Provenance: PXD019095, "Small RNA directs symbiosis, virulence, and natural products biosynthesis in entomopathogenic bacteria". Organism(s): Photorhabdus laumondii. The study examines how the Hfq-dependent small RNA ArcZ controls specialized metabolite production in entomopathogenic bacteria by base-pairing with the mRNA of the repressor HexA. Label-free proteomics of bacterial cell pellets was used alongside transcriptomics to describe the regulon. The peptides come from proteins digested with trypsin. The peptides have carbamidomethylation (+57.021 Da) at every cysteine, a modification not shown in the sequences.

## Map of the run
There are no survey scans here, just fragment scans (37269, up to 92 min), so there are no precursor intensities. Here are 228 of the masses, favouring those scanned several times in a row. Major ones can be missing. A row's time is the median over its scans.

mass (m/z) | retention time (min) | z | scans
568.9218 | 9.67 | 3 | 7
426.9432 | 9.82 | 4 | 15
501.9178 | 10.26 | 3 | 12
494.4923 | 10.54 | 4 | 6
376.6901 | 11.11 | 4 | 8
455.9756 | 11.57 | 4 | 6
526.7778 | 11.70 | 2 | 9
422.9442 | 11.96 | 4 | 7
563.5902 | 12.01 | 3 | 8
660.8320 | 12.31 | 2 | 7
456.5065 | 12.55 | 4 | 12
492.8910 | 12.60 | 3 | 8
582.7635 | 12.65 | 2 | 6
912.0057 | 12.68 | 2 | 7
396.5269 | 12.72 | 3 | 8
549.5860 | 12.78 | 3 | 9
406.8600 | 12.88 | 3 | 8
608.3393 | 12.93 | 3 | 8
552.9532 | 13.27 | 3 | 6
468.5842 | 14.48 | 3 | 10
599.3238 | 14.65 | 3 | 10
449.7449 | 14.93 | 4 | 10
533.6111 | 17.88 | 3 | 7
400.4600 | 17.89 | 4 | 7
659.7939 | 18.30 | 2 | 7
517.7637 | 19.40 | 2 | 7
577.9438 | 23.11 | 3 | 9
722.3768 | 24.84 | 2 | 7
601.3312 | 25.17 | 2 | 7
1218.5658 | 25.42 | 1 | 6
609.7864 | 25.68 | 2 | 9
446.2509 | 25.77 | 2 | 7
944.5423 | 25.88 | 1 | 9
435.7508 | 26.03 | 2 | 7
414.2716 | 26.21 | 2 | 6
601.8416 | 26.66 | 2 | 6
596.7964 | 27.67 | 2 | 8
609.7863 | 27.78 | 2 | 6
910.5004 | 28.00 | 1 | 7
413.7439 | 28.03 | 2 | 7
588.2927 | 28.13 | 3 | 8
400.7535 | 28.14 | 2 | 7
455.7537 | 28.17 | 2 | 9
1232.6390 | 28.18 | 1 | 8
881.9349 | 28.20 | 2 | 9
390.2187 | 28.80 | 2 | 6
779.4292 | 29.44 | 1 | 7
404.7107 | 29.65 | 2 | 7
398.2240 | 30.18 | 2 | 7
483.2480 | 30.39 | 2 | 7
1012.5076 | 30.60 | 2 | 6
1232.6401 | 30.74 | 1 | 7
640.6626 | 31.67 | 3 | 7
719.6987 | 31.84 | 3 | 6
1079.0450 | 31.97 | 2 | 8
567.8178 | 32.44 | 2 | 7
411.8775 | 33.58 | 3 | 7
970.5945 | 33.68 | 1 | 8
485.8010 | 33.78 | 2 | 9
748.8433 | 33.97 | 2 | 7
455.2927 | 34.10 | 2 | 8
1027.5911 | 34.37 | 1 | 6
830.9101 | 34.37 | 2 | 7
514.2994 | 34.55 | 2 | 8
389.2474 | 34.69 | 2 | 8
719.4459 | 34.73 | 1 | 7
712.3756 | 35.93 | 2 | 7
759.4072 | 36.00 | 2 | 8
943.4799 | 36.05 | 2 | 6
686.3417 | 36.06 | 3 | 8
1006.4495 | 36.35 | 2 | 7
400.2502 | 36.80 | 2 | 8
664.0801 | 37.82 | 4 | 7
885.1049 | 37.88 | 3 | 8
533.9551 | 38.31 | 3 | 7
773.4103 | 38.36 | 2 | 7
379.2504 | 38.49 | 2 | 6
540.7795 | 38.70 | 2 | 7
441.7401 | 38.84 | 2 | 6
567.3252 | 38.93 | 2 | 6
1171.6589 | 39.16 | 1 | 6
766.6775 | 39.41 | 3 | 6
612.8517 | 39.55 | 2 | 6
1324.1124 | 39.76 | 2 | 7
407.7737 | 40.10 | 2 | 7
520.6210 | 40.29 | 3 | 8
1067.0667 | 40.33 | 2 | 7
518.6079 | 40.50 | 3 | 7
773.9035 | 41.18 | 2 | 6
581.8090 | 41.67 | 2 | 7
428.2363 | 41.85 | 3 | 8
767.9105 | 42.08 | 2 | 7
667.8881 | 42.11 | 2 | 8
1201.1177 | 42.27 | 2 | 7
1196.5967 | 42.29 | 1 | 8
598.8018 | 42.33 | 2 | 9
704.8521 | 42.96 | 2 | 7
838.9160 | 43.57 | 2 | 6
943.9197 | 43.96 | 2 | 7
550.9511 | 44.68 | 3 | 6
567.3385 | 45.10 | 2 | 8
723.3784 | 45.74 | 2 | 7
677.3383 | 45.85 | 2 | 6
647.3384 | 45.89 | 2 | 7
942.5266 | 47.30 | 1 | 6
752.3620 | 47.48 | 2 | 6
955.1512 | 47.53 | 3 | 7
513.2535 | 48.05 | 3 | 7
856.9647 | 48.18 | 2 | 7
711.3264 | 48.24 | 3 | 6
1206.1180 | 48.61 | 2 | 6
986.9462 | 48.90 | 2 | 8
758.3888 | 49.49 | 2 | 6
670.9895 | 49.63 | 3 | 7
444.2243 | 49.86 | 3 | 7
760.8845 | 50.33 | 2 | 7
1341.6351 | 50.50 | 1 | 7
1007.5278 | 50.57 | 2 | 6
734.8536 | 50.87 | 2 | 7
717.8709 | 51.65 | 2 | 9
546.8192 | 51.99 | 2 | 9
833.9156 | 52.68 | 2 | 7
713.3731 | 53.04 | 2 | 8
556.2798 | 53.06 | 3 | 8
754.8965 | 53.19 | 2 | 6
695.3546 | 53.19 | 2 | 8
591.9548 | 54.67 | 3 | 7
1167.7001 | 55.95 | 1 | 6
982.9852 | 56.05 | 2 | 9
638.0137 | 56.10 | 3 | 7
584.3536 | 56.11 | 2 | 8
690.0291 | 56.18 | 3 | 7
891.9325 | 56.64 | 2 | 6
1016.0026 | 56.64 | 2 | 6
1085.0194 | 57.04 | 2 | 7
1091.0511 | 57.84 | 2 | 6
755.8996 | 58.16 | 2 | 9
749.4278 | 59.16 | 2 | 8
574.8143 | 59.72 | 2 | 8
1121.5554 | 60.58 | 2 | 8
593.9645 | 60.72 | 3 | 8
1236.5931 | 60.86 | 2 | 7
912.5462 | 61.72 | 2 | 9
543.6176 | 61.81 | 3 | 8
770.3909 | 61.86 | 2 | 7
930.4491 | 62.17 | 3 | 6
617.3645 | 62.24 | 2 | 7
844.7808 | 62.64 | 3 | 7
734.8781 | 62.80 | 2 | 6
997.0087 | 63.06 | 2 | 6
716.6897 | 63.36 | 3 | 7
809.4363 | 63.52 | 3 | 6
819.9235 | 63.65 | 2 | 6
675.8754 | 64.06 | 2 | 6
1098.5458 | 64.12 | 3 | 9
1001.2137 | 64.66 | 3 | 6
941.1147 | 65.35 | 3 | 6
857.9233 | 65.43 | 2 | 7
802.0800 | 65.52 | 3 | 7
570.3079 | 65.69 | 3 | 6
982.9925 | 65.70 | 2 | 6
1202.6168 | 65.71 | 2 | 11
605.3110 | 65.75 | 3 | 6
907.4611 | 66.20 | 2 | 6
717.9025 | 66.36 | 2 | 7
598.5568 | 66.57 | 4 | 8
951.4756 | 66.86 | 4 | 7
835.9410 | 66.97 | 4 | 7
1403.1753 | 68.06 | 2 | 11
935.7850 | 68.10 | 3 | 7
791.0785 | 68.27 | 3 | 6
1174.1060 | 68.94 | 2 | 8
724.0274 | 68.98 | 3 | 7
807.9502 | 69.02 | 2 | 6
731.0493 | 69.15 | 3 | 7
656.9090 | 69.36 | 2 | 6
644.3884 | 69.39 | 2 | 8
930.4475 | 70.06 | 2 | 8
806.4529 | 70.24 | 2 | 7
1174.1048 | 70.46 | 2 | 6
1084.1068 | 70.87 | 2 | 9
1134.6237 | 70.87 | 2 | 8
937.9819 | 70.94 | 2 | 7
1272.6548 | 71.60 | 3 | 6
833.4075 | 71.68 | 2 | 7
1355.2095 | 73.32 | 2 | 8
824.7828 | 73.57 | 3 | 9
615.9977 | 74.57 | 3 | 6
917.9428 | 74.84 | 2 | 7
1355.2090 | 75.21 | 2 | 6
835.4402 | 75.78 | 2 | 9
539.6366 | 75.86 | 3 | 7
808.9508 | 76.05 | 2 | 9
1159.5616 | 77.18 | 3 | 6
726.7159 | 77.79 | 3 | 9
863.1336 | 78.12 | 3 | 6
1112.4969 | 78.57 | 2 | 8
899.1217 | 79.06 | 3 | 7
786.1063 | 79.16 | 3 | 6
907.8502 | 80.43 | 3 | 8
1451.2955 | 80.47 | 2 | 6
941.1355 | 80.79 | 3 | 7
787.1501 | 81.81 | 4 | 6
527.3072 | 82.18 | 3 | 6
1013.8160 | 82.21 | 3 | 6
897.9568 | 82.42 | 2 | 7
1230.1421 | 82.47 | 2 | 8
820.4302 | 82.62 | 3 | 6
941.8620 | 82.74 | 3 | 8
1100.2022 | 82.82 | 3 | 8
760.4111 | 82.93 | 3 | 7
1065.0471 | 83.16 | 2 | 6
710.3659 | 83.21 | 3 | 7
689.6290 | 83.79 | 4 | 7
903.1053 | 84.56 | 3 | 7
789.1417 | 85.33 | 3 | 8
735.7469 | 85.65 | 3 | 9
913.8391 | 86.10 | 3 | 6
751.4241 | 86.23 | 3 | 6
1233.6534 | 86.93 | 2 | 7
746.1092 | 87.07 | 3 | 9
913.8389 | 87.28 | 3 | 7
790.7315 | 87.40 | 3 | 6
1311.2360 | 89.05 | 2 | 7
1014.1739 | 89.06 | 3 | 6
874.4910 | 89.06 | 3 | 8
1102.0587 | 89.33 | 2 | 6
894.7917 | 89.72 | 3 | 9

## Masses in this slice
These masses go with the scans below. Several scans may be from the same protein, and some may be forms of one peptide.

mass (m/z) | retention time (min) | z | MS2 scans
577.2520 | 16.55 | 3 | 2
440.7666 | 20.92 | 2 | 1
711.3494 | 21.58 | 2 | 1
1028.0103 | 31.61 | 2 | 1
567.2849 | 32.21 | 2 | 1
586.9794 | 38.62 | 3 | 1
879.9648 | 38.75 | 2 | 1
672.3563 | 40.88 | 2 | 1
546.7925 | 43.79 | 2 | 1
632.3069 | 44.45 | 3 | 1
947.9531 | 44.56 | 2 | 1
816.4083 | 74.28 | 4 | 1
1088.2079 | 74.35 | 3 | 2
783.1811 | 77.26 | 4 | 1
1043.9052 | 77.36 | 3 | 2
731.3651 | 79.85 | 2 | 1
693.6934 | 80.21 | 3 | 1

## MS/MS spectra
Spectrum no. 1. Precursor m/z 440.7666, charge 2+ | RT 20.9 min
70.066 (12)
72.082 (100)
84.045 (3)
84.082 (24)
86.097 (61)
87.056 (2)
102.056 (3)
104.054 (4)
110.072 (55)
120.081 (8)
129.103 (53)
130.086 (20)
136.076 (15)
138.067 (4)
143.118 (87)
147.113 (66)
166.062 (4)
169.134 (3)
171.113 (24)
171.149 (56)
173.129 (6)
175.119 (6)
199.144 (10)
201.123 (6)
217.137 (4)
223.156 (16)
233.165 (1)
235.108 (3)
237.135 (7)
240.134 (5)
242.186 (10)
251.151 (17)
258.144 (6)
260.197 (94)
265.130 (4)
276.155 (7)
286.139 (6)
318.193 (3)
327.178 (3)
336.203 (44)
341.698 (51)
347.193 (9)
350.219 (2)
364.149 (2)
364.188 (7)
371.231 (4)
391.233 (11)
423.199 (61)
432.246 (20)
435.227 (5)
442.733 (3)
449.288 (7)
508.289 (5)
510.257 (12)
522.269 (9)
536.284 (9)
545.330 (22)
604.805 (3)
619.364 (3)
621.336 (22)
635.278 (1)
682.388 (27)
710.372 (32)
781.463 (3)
Annotation: 72.082: imm. V | 84.082: imm. K-NH3 | 86.097: imm. L/I | 110.072: imm. H | 129.103: y1-H2O | 130.086: y1-NH3 | 143.118: internal IG-CO | 147.113: y1 | 171.113: internal IG | 171.149: a2 | 199.144: b2 | 223.156: internal HI-CO | 237.135: internal VH | 242.186: y2-H2O | 251.151: internal HI | 260.197: y2 | 286.139: internal IGD | 318.193: b3-H2O | 336.203: b3 | 341.698: y6²⁺ | 350.219: internal VHI | 391.233: y7²⁺ | 423.199: internal HIGD | 432.246: y4 | 449.288: b4 | 545.330: y5 | 621.336: b6 | 682.388: y6 | 781.463: y7
Shortlist: {"VVHIGDIK": "99%"}

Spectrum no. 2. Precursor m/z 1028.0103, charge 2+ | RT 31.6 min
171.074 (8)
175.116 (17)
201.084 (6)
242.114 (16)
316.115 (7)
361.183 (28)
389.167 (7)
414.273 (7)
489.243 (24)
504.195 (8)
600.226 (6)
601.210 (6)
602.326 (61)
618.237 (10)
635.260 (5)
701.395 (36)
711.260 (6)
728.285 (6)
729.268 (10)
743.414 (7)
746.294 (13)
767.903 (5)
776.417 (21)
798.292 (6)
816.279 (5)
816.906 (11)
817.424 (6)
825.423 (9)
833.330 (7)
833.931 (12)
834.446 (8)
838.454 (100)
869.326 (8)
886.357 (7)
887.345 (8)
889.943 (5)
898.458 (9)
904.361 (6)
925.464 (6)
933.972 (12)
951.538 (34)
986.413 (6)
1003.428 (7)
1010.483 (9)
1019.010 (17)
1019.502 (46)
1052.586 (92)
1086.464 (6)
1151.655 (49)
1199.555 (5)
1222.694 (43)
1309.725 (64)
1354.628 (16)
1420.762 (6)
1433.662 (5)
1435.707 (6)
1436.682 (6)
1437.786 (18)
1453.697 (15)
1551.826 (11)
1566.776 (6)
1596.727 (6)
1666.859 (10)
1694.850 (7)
Annotation: no ion series assigned
Shortlist: unknown

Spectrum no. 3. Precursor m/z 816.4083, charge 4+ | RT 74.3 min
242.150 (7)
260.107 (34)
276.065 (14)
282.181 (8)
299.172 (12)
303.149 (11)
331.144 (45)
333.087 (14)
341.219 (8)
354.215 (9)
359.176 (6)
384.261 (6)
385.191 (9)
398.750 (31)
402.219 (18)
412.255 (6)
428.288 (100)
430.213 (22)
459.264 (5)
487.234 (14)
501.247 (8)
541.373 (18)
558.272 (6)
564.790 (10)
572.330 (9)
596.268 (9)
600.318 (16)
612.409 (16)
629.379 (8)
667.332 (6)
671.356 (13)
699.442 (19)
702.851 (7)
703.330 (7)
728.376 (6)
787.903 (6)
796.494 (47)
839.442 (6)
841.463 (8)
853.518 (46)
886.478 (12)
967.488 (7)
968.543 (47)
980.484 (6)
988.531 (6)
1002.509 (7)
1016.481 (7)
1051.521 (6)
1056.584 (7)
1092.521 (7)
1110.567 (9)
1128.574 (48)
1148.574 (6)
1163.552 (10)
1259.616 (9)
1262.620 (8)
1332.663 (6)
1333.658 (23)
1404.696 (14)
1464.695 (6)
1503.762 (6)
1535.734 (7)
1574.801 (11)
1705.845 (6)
Annotation: 242.150: internal GIA | 260.107: b3 | 276.065: internal CD | 282.181: internal ALP | 299.172: internal GIAG | 303.149: a4 | 331.144: b4 | 333.087: internal CDG | 341.219: y7-H2O²⁺ | 359.176: internal GMAV | 398.750: y8²⁺ | 402.219: a5 | 428.288: y4 | 430.213: b5 | 487.234: b6 | 541.373: y5 | 564.790: y11²⁺ | 572.330: a7 | 600.318: b7 | 612.409: y6 | 671.356: b8 | 699.442: y7 | 728.376: b9 | 796.494: y8 | 841.463: b10 | 853.518: y9 | 968.543: y10 | 988.531: b11 | 1002.509: b21²⁺ | 1110.567: y11-H2O | 1128.574: y11 | 1259.616: y12
Shortlist: {"AGMAVGIAGLFLEAHPDPANAMCDGPSALPLAK": "99%"}

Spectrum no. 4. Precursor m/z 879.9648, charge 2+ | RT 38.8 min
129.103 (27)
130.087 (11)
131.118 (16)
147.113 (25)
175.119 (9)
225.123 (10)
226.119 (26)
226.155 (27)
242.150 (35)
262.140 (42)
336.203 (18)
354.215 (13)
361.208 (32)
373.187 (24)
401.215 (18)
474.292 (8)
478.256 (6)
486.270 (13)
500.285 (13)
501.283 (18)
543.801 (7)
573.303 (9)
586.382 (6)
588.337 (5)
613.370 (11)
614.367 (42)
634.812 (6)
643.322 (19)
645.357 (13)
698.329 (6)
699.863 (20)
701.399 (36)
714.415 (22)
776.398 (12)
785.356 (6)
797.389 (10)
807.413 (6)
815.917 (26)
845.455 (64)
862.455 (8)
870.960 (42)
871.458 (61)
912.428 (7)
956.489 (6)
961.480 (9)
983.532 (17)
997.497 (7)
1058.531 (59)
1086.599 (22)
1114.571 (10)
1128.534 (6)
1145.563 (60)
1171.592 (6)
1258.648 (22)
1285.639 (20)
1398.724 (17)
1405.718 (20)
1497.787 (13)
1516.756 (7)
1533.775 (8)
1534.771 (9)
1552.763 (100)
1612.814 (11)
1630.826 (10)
Annotation: 129.103: y1-H2O | 130.087: y1-NH3 | 147.113: y1 | 226.119: internal PQ | 226.155: b2 | 262.140: y2 | 336.203: b3-H2O | 354.215: b3 | 361.208: y3 | 373.187: internal PQF | 474.292: y4 | 486.270: internal PQFI | 501.283: b4 | 573.303: internal PQFIS | 588.337: y5 | 614.367: b5 | 634.812: b12-NH3²⁺ | 643.322: b12²⁺ | 645.357: y6 | 699.863: b13²⁺ | 701.399: b6 | 776.398: y7 | 815.917: y15²⁺ | 870.960: parent-H2O²⁺ | 871.458: parent-NH3²⁺ | 961.480: y9 | 983.532: b9 | 1058.531: y10 | 1114.571: b10 | 1128.534: y11-NH3 | 1145.563: y11 | 1171.592: b11 | 1258.648: y12 | 1285.639: b12 | 1398.724: b13 | 1405.718: y13 | 1497.787: b14 | 1516.756: y14-NH3 | 1533.775: y14 | 1534.771: y14+i | 1612.814: b15 | 1630.826: y15
Shortlist: {"KPQFISPGQMGNIVDK": "99%"}

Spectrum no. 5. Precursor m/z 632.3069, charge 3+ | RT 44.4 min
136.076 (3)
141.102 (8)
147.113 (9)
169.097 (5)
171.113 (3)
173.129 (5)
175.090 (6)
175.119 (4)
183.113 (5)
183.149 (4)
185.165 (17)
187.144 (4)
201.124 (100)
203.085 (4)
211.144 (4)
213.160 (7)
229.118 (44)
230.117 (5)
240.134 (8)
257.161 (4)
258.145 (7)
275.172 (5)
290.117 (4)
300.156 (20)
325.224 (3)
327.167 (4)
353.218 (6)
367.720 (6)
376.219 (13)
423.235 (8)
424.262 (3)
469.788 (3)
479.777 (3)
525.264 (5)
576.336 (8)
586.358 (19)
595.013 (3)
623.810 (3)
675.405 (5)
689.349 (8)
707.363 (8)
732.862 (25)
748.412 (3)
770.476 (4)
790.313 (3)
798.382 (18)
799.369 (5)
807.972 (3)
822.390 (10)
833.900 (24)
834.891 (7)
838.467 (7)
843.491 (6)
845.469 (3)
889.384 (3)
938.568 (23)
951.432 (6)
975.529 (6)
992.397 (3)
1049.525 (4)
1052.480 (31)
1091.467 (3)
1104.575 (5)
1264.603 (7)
Annotation: 136.076: imm. Y | 147.113: y1 | 175.090: internal AM-CO | 201.124: a2 | 203.085: internal AM | 229.118: b2 | 230.117: internal TQ | 257.161: y2-H2O | 258.145: y2-NH3 | 275.172: y2 | 290.117: internal AMS | 300.156: b3 | 376.219: y3 | 576.336: y5 | 675.405: y6 | 689.349: y11²⁺ | 732.862: y12²⁺ | 798.382: y13²⁺ | 833.900: y14²⁺ | 838.467: y7 | 975.529: y8 | 1104.575: y9 | 1264.603: y10
Shortlist: {"DLAMSICEHYVTVTQK": "99%"}

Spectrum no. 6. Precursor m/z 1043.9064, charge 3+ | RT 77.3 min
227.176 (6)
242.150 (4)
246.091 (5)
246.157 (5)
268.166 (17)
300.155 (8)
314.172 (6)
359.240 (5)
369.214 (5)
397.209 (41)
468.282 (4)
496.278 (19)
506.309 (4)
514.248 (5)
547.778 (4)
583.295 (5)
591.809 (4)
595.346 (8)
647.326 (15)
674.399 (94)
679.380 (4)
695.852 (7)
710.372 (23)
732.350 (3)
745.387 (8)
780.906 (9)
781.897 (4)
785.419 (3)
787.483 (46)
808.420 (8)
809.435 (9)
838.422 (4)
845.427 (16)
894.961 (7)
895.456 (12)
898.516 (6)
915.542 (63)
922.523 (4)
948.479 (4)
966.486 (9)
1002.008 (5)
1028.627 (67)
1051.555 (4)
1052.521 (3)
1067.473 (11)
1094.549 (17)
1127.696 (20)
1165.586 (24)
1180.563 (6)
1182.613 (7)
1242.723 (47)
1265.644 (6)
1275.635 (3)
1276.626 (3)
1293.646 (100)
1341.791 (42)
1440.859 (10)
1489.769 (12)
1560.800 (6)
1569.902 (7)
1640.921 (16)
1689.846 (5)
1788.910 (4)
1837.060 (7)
Annotation: 227.176: b2 | 242.150: internal IQ | 246.157: y2 | 268.166: internal PVA | 300.155: internal VAE | 314.172: internal VVD | 359.240: y3 | 397.209: internal PVAE | 496.278: internal PVAEV | 506.309: y4 | 547.778: b10²⁺ | 583.295: b11²⁺ | 595.346: internal PVAEVV | 647.326: b12²⁺ | 674.399: y6 | 679.380: b6 | 695.852: b13²⁺ | 745.387: b14²⁺ | 780.906: b15²⁺ | 787.483: y7 | 808.420: b7 | 845.427: b16²⁺ | 894.961: b17²⁺ | 895.456: b8 | 898.516: y8-NH3 | 915.542: y8 | 948.479: b9-H2O | 966.486: b9 | 1002.008: b19²⁺ | 1028.627: y9 | 1094.549: b10 | 1127.696: y10 | 1165.586: b11 | 1242.723: y11 | 1265.644: a12 | 1275.635: b12-H2O | 1276.626: b12-NH3 | 1293.646: b12 | 1341.791: y12 | 1440.859: y13 | 1489.769: b14 | 1560.800: b15 | 1569.902: y14 | 1689.846: b16 | 1788.910: b17 | 1837.060: y17
Shortlist: {"IITDVHESAQAQPVAEVVDVIQLPAFLAR": "99%"}

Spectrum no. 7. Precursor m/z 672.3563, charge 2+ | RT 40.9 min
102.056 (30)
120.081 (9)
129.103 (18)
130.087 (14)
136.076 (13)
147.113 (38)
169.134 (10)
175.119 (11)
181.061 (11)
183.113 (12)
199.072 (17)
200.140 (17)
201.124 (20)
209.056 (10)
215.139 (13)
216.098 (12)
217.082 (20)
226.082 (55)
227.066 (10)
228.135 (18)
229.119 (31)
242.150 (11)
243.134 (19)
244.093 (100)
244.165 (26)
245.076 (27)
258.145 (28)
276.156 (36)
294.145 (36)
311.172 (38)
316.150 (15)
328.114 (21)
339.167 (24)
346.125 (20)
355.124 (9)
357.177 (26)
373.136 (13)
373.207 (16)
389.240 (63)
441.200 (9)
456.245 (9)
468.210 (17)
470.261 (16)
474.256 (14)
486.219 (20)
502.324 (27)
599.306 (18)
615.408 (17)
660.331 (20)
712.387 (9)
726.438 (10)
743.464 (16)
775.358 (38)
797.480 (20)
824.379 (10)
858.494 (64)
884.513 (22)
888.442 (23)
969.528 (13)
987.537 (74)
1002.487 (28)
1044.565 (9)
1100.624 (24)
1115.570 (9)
Annotation: 102.056: a1 | 129.103: y1-H2O | 130.087: y1-NH3 | 147.113: y1 | 200.140: internal NI-CO | 215.139: internal IE-CO | 216.098: a2 | 217.082: internal ED-CO | 226.082: b2-H2O | 227.066: b2-NH3 | 228.135: internal NI | 242.150: internal QL | 243.134: internal IE | 244.093: b2 | 245.076: internal ED | 258.145: y2-H2O | 276.156: y2 | 339.167: b3-H2O | 355.124: internal EDQ-H2O | 357.177: b3 | 373.136: internal EDQ | 389.240: y3 | 468.210: b4-H2O | 470.261: internal DQLI | 486.219: b4 | 502.324: y4 | 615.408: y5 | 726.438: y6-NH3 | 743.464: y6 | 824.379: b7-H2O | 858.494: y7 | 969.528: y8-H2O | 987.537: y8 | 1100.624: y9
Shortlist: {"ENIEDQLIIEK": "99%"}
Further peaks fit a co-eluting peptide: LDINLDEEVQR (2+), giving 175.119: y1 | 229.119: b2 | 456.245: b4 | 660.331: y5 | 775.358: y6 | 888.442: y7 | 1002.487: y8 | 1115.570: y9

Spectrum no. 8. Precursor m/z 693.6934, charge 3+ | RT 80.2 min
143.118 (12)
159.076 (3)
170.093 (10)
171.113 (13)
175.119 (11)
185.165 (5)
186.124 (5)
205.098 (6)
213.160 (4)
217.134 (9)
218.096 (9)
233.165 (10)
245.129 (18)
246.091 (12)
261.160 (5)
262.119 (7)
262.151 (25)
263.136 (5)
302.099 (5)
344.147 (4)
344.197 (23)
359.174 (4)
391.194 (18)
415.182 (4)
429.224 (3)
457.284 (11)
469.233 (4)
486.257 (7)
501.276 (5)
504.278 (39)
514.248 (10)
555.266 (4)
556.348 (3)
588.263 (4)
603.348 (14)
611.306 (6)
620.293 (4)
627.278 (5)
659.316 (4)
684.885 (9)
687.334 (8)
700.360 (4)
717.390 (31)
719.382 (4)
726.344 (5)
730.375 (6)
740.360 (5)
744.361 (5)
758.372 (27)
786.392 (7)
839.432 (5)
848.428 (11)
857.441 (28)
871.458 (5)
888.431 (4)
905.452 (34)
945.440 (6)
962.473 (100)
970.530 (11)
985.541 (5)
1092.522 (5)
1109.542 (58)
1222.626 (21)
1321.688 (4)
Annotation: 143.118: a2 | 171.113: b2 | 175.119: y1 | 185.165: internal VL-CO | 205.098: internal FG | 213.160: internal VL | 217.134: internal PF-CO | 218.096: internal MN-CO | 233.165: internal LF-CO | 245.129: internal PF | 246.091: internal MN | 261.160: internal LF | 262.119: internal FGG | 262.151: y2 | 302.099: internal AN(deam)D | 344.147: internal N(deam)DL | 344.197: internal PFV | 391.194: y3 | 415.182: internal AN(deam)DL | 457.284: internal LPFV | 486.257: a5 | 504.278: y4 | 514.248: b5 | 603.348: y5 | 611.306: b6 | 700.360: y6-NH3 | 717.390: y6 | 730.375: a7 | 740.360: b7-H2O | 758.372: b7 | 839.432: b8-H2O | 848.428: y7 | 857.441: b8 | 888.431: y8-NH3 | 905.452: y8 | 945.440: y9-NH3 | 962.473: y9 | 970.530: b9 | 1092.522: y10-NH3 | 1109.542: y10 | 1222.626: y11 | 1321.688: y12
Shortlist: {"VAN(deam)DLPFVLFGGMNVLESR": "95%"}

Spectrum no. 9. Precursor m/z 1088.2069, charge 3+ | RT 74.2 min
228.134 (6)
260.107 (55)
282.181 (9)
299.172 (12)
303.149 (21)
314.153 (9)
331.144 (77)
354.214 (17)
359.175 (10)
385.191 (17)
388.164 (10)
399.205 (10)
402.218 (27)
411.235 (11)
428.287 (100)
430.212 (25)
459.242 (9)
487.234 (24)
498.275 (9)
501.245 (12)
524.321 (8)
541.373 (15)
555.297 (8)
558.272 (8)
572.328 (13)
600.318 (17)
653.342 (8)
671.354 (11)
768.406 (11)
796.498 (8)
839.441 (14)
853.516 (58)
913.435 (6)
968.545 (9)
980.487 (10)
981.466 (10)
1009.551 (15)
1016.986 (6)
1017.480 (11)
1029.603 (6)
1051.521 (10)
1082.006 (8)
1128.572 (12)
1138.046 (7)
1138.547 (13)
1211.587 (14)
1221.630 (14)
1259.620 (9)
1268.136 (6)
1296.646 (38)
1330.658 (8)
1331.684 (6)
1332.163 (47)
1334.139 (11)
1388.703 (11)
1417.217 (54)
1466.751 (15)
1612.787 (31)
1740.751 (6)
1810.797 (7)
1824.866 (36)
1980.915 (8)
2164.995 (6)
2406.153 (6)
The same neutral mass as scan 3, in a different charge state and at about the same time. Recurring here: that scan's b8, y4, y5, y8, y9, y10, y11 and y12.
Annotation: 228.134: internal AVG | 260.107: b3 | 282.181: internal ALP | 299.172: internal GIAG | 303.149: a4 | 331.144: b4 | 359.175: internal GMAV | 388.164: internal ANAM | 402.218: a5 | 428.287: y4 | 430.212: b5 | 459.242: a6 | 487.234: b6 | 541.373: y5 | 572.328: a7 | 600.318: b7 | 653.342: b8-H2O | 671.354: b8 | 768.406: b16²⁺ | 796.498: y8 | 853.516: y9 | 968.545: y10 | 981.466: y19²⁺ | 1016.986: y20²⁺ | 1017.480: y20²⁺+i | 1128.572: y11 | 1138.046: y22²⁺ | 1138.547: y22²⁺+i | 1211.587: y23²⁺ | 1259.620: y12 | 1268.136: y24²⁺ | 1296.646: y25²⁺ | 1330.658: y13 | 1331.684: y13+i | 1332.163: y26²⁺ | 1388.703: y27²⁺ | 1417.217: y28²⁺ | 1612.787: y16 | 1824.866: y18
Shortlist: {"AGMAVGIAGLFLEAHPDPANAMCDGPSALPLAK": "99%"}

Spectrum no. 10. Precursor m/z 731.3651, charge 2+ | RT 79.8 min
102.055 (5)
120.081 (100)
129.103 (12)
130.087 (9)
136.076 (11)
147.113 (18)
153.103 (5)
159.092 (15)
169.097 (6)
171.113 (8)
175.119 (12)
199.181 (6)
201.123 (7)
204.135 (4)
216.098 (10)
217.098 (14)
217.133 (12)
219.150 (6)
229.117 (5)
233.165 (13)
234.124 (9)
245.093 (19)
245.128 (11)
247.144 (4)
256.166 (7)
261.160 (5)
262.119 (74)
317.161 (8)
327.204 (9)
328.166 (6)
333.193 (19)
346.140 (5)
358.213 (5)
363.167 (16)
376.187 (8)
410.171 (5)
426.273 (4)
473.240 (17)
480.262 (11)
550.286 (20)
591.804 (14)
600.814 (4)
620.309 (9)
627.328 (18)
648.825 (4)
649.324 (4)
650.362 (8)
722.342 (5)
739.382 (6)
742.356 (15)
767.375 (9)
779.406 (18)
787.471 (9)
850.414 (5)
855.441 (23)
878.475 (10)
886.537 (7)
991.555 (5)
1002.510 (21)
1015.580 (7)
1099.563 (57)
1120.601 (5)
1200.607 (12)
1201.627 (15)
Annotation: 120.081: imm. F | 129.103: y1-H2O | 130.087: y1-NH3 | 147.113: y1 | 159.092: imm. W | 201.123: internal LD-CO | 216.098: internal NT | 217.133: internal PF-CO | 229.117: internal LD | 233.165: internal FL-CO | 234.124: a2 | 245.093: b2-NH3 | 245.128: internal PF | 261.160: internal FL | 262.119: b2 | 333.193: y2 | 346.140: b3-NH3 | 358.213: internal PFL | 363.167: b3 | 376.187: internal FLD | 410.171: internal DFF | 473.240: internal PFLD | 480.262: y3 | 550.286: y8²⁺ | 591.804: y9-H2O²⁺ | 600.814: y9²⁺ | 620.309: internal PFLDF | 627.328: y4 | 648.825: y10-H2O²⁺ | 649.324: y10-NH3²⁺ | 742.356: y5 | 767.375: internal PFLDFF | 855.441: y6 | 1002.510: y7 | 1099.563: y8 | 1200.607: y9 | 1201.627: y9+i
Shortlist: {"FNTPFLDFFWK": "99%"}
Further peaks fit a co-eluting peptide: AAIAVLSYPALELVEYQIAR (3+), giving 175.119: y1 | 256.166: b3 | 327.204: b4 | 426.273: b5 | 650.362: y5 | 779.406: y6 | 878.475: y7 | 991.555: y8 | 1120.601: y9

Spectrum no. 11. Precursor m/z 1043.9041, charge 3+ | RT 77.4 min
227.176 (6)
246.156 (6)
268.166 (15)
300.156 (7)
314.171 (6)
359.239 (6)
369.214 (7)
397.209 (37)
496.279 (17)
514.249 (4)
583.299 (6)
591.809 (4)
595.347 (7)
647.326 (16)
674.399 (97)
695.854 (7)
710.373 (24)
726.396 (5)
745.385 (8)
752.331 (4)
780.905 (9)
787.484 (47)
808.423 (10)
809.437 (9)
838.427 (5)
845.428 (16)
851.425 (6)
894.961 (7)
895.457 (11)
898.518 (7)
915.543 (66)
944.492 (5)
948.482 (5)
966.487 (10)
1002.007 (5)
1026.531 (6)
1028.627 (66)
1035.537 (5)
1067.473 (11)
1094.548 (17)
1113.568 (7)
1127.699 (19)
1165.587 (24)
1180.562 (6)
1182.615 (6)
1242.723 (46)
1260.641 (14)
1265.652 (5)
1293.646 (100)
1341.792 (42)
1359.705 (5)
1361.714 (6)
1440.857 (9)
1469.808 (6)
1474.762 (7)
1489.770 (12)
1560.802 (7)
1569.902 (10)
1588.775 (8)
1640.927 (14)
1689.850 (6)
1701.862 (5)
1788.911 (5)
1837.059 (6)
Same precursor as scan 6 and at about the same time. The peaks in common include that scan's y8, y9, y10, y11, y12, y13, y14 and y17.
Annotation: 227.176: b2 | 246.156: y2 | 268.166: internal PVA | 300.156: internal VAE | 314.171: internal VVD | 359.239: y3 | 397.209: internal PVAE | 496.279: internal PVAEV | 583.299: b11²⁺ | 595.347: internal PVAEVV | 647.326: b12²⁺ | 674.399: y6 | 695.854: b13²⁺ | 745.385: b14²⁺ | 780.905: b15²⁺ | 787.484: y7 | 808.423: b7 | 809.437: b7+i | 845.428: b16²⁺ | 894.961: b17²⁺ | 895.457: b8 | 898.518: y8-NH3 | 915.543: y8 | 944.492: b18²⁺ | 948.482: b9-H2O | 966.487: b9 | 1002.007: b19²⁺ | 1028.627: y9 | 1094.548: b10 | 1127.699: y10 | 1165.587: b11 | 1242.723: y11 | 1265.652: a12 | 1293.646: b12 | 1341.792: y12 | 1440.857: y13 | 1489.770: b14 | 1560.802: b15 | 1569.902: y14 | 1640.927: y15 | 1689.850: b16 | 1788.911: b17 | 1837.059: y17
Shortlist: {"IITDVHESAQAQPVAEVVDVIQLPAFLAR": "99%"}

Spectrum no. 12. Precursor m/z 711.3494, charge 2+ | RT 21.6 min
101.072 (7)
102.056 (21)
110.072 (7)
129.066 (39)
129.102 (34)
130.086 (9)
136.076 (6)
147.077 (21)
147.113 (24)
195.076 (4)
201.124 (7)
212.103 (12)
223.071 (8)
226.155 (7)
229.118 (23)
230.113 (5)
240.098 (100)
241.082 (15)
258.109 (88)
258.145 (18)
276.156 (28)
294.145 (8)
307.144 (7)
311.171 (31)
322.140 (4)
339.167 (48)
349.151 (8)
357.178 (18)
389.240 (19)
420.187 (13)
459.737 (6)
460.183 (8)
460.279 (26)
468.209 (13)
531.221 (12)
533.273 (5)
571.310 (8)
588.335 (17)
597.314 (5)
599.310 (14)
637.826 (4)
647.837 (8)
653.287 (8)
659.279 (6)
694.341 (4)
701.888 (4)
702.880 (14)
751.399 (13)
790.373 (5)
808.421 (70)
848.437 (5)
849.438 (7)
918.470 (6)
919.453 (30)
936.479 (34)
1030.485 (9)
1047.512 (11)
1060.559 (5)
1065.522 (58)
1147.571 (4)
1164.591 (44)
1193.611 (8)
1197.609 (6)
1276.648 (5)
Annotation: 101.072: imm. Q | 102.056: a1 | 129.102: y1-H2O | 130.086: y1-NH3 | 136.076: imm. Y | 147.113: y1 | 201.124: internal VE-CO | 229.118: internal VE | 230.113: a2 | 240.098: b2-H2O | 241.082: b2-NH3 | 258.109: b2 | 258.145: y2-H2O | 276.156: y2 | 339.167: b3-H2O | 349.151: internal QGY | 357.178: b3 | 389.240: y3 | 420.187: internal GYQA | 459.737: y8-H2O²⁺ | 460.279: y4 | 468.209: b4-H2O | 571.310: y5-NH3 | 588.335: y5 | 637.826: y11-H2O²⁺ | 653.287: b6-H2O | 751.399: y6 | 808.421: y7 | 918.470: y8-H2O | 919.453: y8-NH3 | 936.479: y8 | 1047.512: y9-H2O | 1065.522: y9 | 1147.571: y10-NH3 | 1164.591: y10
Shortlist: {"EQVEQGYQAIEK": "99%"}

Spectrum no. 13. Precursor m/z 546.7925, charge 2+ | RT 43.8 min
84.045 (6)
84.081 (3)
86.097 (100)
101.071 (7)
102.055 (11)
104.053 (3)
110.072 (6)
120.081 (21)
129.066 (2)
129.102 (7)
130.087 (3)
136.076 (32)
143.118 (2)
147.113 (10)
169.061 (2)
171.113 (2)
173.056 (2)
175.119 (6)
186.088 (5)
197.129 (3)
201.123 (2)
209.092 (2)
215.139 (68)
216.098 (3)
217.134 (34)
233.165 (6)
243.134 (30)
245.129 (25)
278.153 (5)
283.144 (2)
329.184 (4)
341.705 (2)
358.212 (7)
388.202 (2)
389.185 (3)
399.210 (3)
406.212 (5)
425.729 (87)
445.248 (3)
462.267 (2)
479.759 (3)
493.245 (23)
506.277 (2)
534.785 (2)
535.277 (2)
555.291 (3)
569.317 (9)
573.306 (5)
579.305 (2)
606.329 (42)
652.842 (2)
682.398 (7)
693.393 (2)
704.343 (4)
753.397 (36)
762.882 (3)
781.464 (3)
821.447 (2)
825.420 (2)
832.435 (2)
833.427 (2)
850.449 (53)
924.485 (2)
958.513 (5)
Annotation: 84.045: imm. E-H2O | 84.081: imm. K-NH3 | 86.097: imm. L/I | 101.071: imm. Q | 102.055: imm. E | 104.053: imm. M | 120.081: imm. F | 129.102: y1-H2O | 130.087: y1-NH3 | 147.113: y1 | 201.123: internal LS | 215.139: a2 | 216.098: internal SQ | 217.134: internal PF-CO | 243.134: b2 | 245.129: internal PF | 278.153: y2 | 329.184: internal LSQ | 358.212: internal PFL | 388.202: y3-H2O | 389.185: y3-NH3 | 406.212: y3 | 425.729: y7²⁺ | 445.248: internal PFLS | 493.245: y4 | 573.306: internal PFLSQ | 606.329: y5 | 704.343: internal PFLSQM | 753.397: y6 | 832.435: y7-H2O | 833.427: y7-NH3 | 850.449: y7
Shortlist: {"LEPFLSQMK": "99%"}
Further peaks fit a co-eluting peptide: LFLGHGAEVYEGQVIGIHSR (4+), giving 175.119: y1 | 399.210: y3 | 569.317: y5 | 682.398: y6 | 781.464: y7 | 825.420: b8 | 924.485: b9

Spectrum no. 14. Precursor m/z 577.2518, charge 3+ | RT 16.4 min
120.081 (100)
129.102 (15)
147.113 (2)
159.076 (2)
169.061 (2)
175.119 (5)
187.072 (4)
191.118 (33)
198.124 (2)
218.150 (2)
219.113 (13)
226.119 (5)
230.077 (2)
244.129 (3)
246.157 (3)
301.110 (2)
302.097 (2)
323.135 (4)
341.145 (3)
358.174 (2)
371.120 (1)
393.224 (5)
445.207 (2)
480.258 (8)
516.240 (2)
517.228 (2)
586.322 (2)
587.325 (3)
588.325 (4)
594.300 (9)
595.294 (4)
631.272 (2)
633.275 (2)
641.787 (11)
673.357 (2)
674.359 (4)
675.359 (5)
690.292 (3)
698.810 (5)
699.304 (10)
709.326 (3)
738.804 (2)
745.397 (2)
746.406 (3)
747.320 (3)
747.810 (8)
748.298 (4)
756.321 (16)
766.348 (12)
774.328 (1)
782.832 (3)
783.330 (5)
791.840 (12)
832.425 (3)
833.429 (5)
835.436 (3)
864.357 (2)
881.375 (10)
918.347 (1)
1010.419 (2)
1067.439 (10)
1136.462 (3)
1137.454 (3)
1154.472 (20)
Annotation: no ion series assigned
Shortlist: unidentified

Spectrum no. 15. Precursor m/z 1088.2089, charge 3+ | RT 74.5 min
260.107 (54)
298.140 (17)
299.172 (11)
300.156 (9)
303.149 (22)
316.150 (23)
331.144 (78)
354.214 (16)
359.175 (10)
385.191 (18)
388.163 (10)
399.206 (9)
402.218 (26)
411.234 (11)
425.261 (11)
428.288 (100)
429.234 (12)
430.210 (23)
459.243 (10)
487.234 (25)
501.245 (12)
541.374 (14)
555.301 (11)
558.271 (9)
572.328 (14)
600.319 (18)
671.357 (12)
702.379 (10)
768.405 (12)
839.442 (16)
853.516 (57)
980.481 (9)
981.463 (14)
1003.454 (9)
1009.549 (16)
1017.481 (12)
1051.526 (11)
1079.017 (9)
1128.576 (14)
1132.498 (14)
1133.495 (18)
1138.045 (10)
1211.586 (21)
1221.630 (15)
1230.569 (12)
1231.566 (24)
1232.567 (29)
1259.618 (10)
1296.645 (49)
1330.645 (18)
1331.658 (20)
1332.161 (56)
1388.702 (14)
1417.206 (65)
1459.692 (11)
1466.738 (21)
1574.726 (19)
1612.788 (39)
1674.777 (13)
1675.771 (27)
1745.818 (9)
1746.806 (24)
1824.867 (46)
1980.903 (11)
The same neutral mass as scan 3, in a different charge state and at about the same time. Recurring here: scan 3's b6, b7, b8, y4, y5, y9, y11 and y12.
Annotation: 260.107: b3 | 299.172: internal GIAG | 303.149: a4 | 331.144: b4 | 359.175: internal GMAV | 388.163: internal ANAM | 402.218: a5 | 428.288: y4 | 430.210: b5 | 459.243: a6 | 487.234: b6 | 541.374: y5 | 572.328: a7 | 600.319: b7 | 671.357: b8 | 768.405: b16²⁺ | 853.516: y9 | 981.463: y19²⁺ | 1128.576: y11 | 1138.045: y22²⁺ | 1211.586: y23²⁺ | 1259.618: y12 | 1296.645: y25²⁺ | 1330.645: y13 | 1331.658: y13+i | 1332.161: y26²⁺ | 1388.702: y27²⁺ | 1417.206: y28²⁺ | 1612.788: y16 | 1824.867: y18
Shortlist: {"AGMAVGIAGLFLEAHPDPANAMCDGPSALPLAK": "99%"}
Further peaks fit a co-eluting peptide: DSLLATDQVVEDMMAELHR (2+), giving 316.150: b3 | 425.261: y3 | 429.234: b4 | 1230.569: y10

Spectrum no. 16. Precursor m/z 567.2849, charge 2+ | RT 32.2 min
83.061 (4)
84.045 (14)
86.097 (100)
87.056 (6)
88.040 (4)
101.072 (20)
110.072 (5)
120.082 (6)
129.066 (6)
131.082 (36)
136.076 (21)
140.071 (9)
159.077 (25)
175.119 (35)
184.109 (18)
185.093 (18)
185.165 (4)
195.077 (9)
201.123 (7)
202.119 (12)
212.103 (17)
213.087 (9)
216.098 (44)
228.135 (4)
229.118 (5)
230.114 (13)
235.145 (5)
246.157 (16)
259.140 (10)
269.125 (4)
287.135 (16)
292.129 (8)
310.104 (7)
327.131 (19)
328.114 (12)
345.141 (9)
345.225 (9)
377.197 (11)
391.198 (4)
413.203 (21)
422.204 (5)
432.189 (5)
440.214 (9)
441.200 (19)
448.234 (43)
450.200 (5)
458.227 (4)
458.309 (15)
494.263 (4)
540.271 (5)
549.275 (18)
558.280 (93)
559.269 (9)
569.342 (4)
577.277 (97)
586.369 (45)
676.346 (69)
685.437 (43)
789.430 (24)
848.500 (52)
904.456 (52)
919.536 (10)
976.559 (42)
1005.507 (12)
Annotation: 84.045: imm. E-H2O | 86.097: imm. L/I | 88.040: imm. D | 101.072: a1 | 175.119: y1 | 201.123: internal DL-CO | 202.119: a2 | 212.103: b2-H2O | 213.087: b2-NH3 | 229.118: internal DL | 230.114: b2 | 246.157: y2 | 327.131: b3-H2O | 328.114: b3-NH3 | 345.141: b3 | 377.197: y3 | 440.214: b4-H2O | 441.200: b4-NH3 | 448.234: y4 | 458.227: b4 | 540.271: b5-NH3 | 558.280: parent-H2O²⁺ | 559.269: y5-H2O | 577.277: y5 | 676.346: y6 | 789.430: y7 | 904.456: y8 | 1005.507: y9
Shortlist: {"QTDLVEAMAR": "99%"}
Further peaks fit a co-eluting peptide: SAGAYVQIVAR (2+), giving 159.077: b2 | 216.098: b3 | 287.135: b4 | 345.225: y3 | 450.200: b5 | 458.309: y4 | 549.275: b6 | 586.369: y5 | 685.437: y6 | 848.500: y7 | 919.536: y8 | 976.559: y9

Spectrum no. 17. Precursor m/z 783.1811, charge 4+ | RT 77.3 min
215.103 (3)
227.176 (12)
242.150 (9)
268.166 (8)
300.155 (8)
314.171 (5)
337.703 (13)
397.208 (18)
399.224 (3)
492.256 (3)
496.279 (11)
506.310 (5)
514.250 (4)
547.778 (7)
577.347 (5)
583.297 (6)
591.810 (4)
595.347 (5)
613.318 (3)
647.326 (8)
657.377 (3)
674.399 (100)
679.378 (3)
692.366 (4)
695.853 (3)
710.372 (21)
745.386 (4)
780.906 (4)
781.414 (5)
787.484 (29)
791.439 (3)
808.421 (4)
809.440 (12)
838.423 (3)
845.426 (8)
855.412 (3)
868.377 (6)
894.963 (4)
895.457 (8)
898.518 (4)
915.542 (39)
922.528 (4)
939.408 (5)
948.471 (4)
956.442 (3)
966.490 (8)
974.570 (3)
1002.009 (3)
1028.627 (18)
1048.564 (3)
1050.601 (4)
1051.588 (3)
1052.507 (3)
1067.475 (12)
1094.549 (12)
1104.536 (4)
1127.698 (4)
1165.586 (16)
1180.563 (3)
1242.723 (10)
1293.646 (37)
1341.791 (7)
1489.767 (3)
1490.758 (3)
Same neutral mass as scan 6, in a different charge state and at about the same time. Recurring here: that scan's y4, y6, y7, y8, y9, y10, y11 and y12.
Annotation: 215.103: internal DV | 227.176: b2 | 242.150: internal IQ | 268.166: internal PVA | 300.155: internal VAE | 314.171: internal VVD | 337.703: y6²⁺ | 397.208: internal PVAE | 399.224: internal VAEV | 496.279: internal PVAEV | 506.310: y4 | 547.778: b10²⁺ | 577.347: y5 | 583.297: b11²⁺ | 595.347: internal PVAEVV | 647.326: b12²⁺ | 657.377: y6-NH3 | 674.399: y6 | 679.378: b6 | 695.853: b13²⁺ | 745.386: b14²⁺ | 780.906: b15²⁺ | 781.414: b15²⁺+i | 787.484: y7 | 808.421: b7 | 845.426: b16²⁺ | 894.963: b17²⁺ | 895.457: b8 | 898.518: y8-NH3 | 915.542: y8 | 948.471: b9-H2O | 966.490: b9 | 1002.009: b19²⁺ | 1028.627: y9 | 1094.549: b10 | 1127.698: y10 | 1165.586: b11 | 1242.723: y11 | 1293.646: b12 | 1341.791: y12 | 1489.767: b14 | 1490.758: b14+i
Shortlist: {"IITDVHESAQAQPVAEVVDVIQLPAFLAR": "99%"}

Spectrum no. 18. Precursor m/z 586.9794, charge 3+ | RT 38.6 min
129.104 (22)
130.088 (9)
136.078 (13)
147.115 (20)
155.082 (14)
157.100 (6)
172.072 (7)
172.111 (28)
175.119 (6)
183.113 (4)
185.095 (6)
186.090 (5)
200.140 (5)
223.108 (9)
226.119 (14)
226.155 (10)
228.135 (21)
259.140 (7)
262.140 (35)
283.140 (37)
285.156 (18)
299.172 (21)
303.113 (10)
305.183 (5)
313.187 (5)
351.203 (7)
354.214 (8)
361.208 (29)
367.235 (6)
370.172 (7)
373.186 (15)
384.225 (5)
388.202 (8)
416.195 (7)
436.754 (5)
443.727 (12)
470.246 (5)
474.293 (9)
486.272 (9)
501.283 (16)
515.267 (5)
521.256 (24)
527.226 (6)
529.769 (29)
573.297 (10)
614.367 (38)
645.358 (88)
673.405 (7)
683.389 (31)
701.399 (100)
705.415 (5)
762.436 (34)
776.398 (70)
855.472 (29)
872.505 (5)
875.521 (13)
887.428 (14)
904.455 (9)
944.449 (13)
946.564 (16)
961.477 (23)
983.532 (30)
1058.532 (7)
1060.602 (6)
Same neutral mass as scan 4, at another charge and at about the same time. Shared peaks include scan 4's y1, y2, y3, y4, y6, y7, y9 and y10.
Annotation: 129.104: y1-H2O | 130.088: y1-NH3 | 147.115: y1 | 155.082: internal PG | 157.100: internal SP-CO | 172.072: internal GN | 185.095: internal SP | 186.090: internal GQ | 200.140: internal NI-CO | 226.119: internal PQ | 226.155: b2 | 228.135: internal NI | 262.140: y2 | 283.140: internal PGQ | 285.156: internal GNI | 299.172: b5-NH3²⁺ | 303.113: internal MGN | 351.203: b6²⁺ | 354.214: b3 | 361.208: y3 | 370.172: internal SPGQ | 373.186: internal PQF | 384.225: internal GNIV | 416.195: internal MGNI | 443.727: y8-H2O²⁺ | 474.293: y4 | 486.272: internal PQFI | 501.283: b4 | 521.256: y10-NH3²⁺ | 529.769: y10²⁺ | 573.297: internal PQFIS | 614.367: b5 | 645.358: y6 | 673.405: a6 | 683.389: b6-H2O | 701.399: b6 | 776.398: y7 | 855.472: b8 | 887.428: y8-NH3 | 904.455: y8 | 944.449: y9-NH3 | 961.477: y9 | 983.532: b9 | 1058.532: y10
Shortlist: {"KPQFISPGQMGNIVDK": "99%"}

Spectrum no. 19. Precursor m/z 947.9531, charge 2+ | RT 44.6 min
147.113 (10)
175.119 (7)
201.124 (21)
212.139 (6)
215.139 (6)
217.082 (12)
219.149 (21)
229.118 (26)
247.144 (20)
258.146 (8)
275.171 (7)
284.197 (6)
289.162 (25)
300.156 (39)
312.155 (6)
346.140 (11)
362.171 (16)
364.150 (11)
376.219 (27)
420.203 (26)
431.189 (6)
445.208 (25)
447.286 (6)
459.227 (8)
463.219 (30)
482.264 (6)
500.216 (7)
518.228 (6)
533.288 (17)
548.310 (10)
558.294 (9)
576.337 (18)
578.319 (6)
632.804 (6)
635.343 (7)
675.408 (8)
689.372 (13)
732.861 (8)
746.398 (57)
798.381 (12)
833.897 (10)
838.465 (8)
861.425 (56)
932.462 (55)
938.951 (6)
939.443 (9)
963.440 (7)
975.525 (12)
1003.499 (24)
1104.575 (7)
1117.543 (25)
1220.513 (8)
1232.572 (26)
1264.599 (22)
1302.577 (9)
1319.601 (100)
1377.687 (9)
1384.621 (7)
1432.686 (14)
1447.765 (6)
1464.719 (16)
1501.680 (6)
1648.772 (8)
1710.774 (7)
Same neutral mass as scan 5, in a different charge state and at about the same time. The peaks in common include scan 5's y6, y7, y8, y9, y10, y12²⁺, y13²⁺ and y14²⁺.
Annotation: 147.113: y1 | 201.124: a2 | 229.118: b2 | 258.146: y2-NH3 | 275.171: y2 | 300.156: b3 | 376.219: y3 | 500.216: b5-H2O | 518.228: b5 | 576.337: y5 | 632.804: y10²⁺ | 675.408: y6 | 732.861: y12²⁺ | 798.381: y13²⁺ | 833.897: y14²⁺ | 838.465: y7 | 938.951: parent-H2O²⁺ | 939.443: parent-NH3²⁺ | 975.525: y8 | 1104.575: y9 | 1220.513: b10 | 1264.599: y10 | 1377.687: y11 | 1464.719: y12 | 1501.680: b13-H2O | 1648.772: y14-H2O
Shortlist: {"DLAMSICEHYVTVTQK": "99%"}

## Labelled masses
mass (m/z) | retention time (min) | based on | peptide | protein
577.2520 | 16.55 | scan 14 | unknown | -
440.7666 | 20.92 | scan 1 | VVHIGDIK | kdsA
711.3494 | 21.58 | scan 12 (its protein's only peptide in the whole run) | EQVEQGYQAIEK | hpaR (rests on one peptide)
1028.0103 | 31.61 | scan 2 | unknown | -
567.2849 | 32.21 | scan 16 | QTDLVEAMAR | kdsA
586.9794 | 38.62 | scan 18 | KPQFISPGQMGNIVDK | kdsA
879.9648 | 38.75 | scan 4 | KPQFISPGQMGNIVDK | kdsA
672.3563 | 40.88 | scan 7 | ENIEDQLIIEK | YfeABCD locus regulator (A0A6L9JQP8)
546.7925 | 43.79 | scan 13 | LEPFLSQMK | kdsA
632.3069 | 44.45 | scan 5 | DLAMSICEHYVTVTQK | kdsA
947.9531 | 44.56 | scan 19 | DLAMSICEHYVTVTQK | kdsA
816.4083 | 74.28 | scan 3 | AGMAVGIAGLFLEAHPDPANAMCDGPSALPLAK | kdsA
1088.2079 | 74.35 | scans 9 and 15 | AGMAVGIAGLFLEAHPDPANAMCDGPSALPLAK | kdsA
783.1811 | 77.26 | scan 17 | IITDVHESAQAQPVAEVVDVIQLPAFLAR | kdsA
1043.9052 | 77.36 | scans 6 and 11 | IITDVHESAQAQPVAEVVDVIQLPAFLAR | kdsA
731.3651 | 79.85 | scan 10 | FNTPFLDFFWK | YfeABCD locus regulator (A0A6L9JQP8)
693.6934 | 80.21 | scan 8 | VAN(deam)DLPFVLFGGMNVLESR | kdsA

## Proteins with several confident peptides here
- Scans 1, 3, 4, 5, 6, 8, 9, 11, 13, 15, 16, 17, 18 and 19: 8 peptides of 2-dehydro-3-deoxyphosphooctonate aldolase (kdsA, Q7N583). These scans cover residues 5-47, 92-130, 139-154 and 227-268 of its 284 residues.
- Scans 7 and 10: 2 peptides of YfeABCD locus regulator (GPY51_20570, A0A6L9JQP8). These scans cover residues 63-73 and 120-130 of its 180 residues.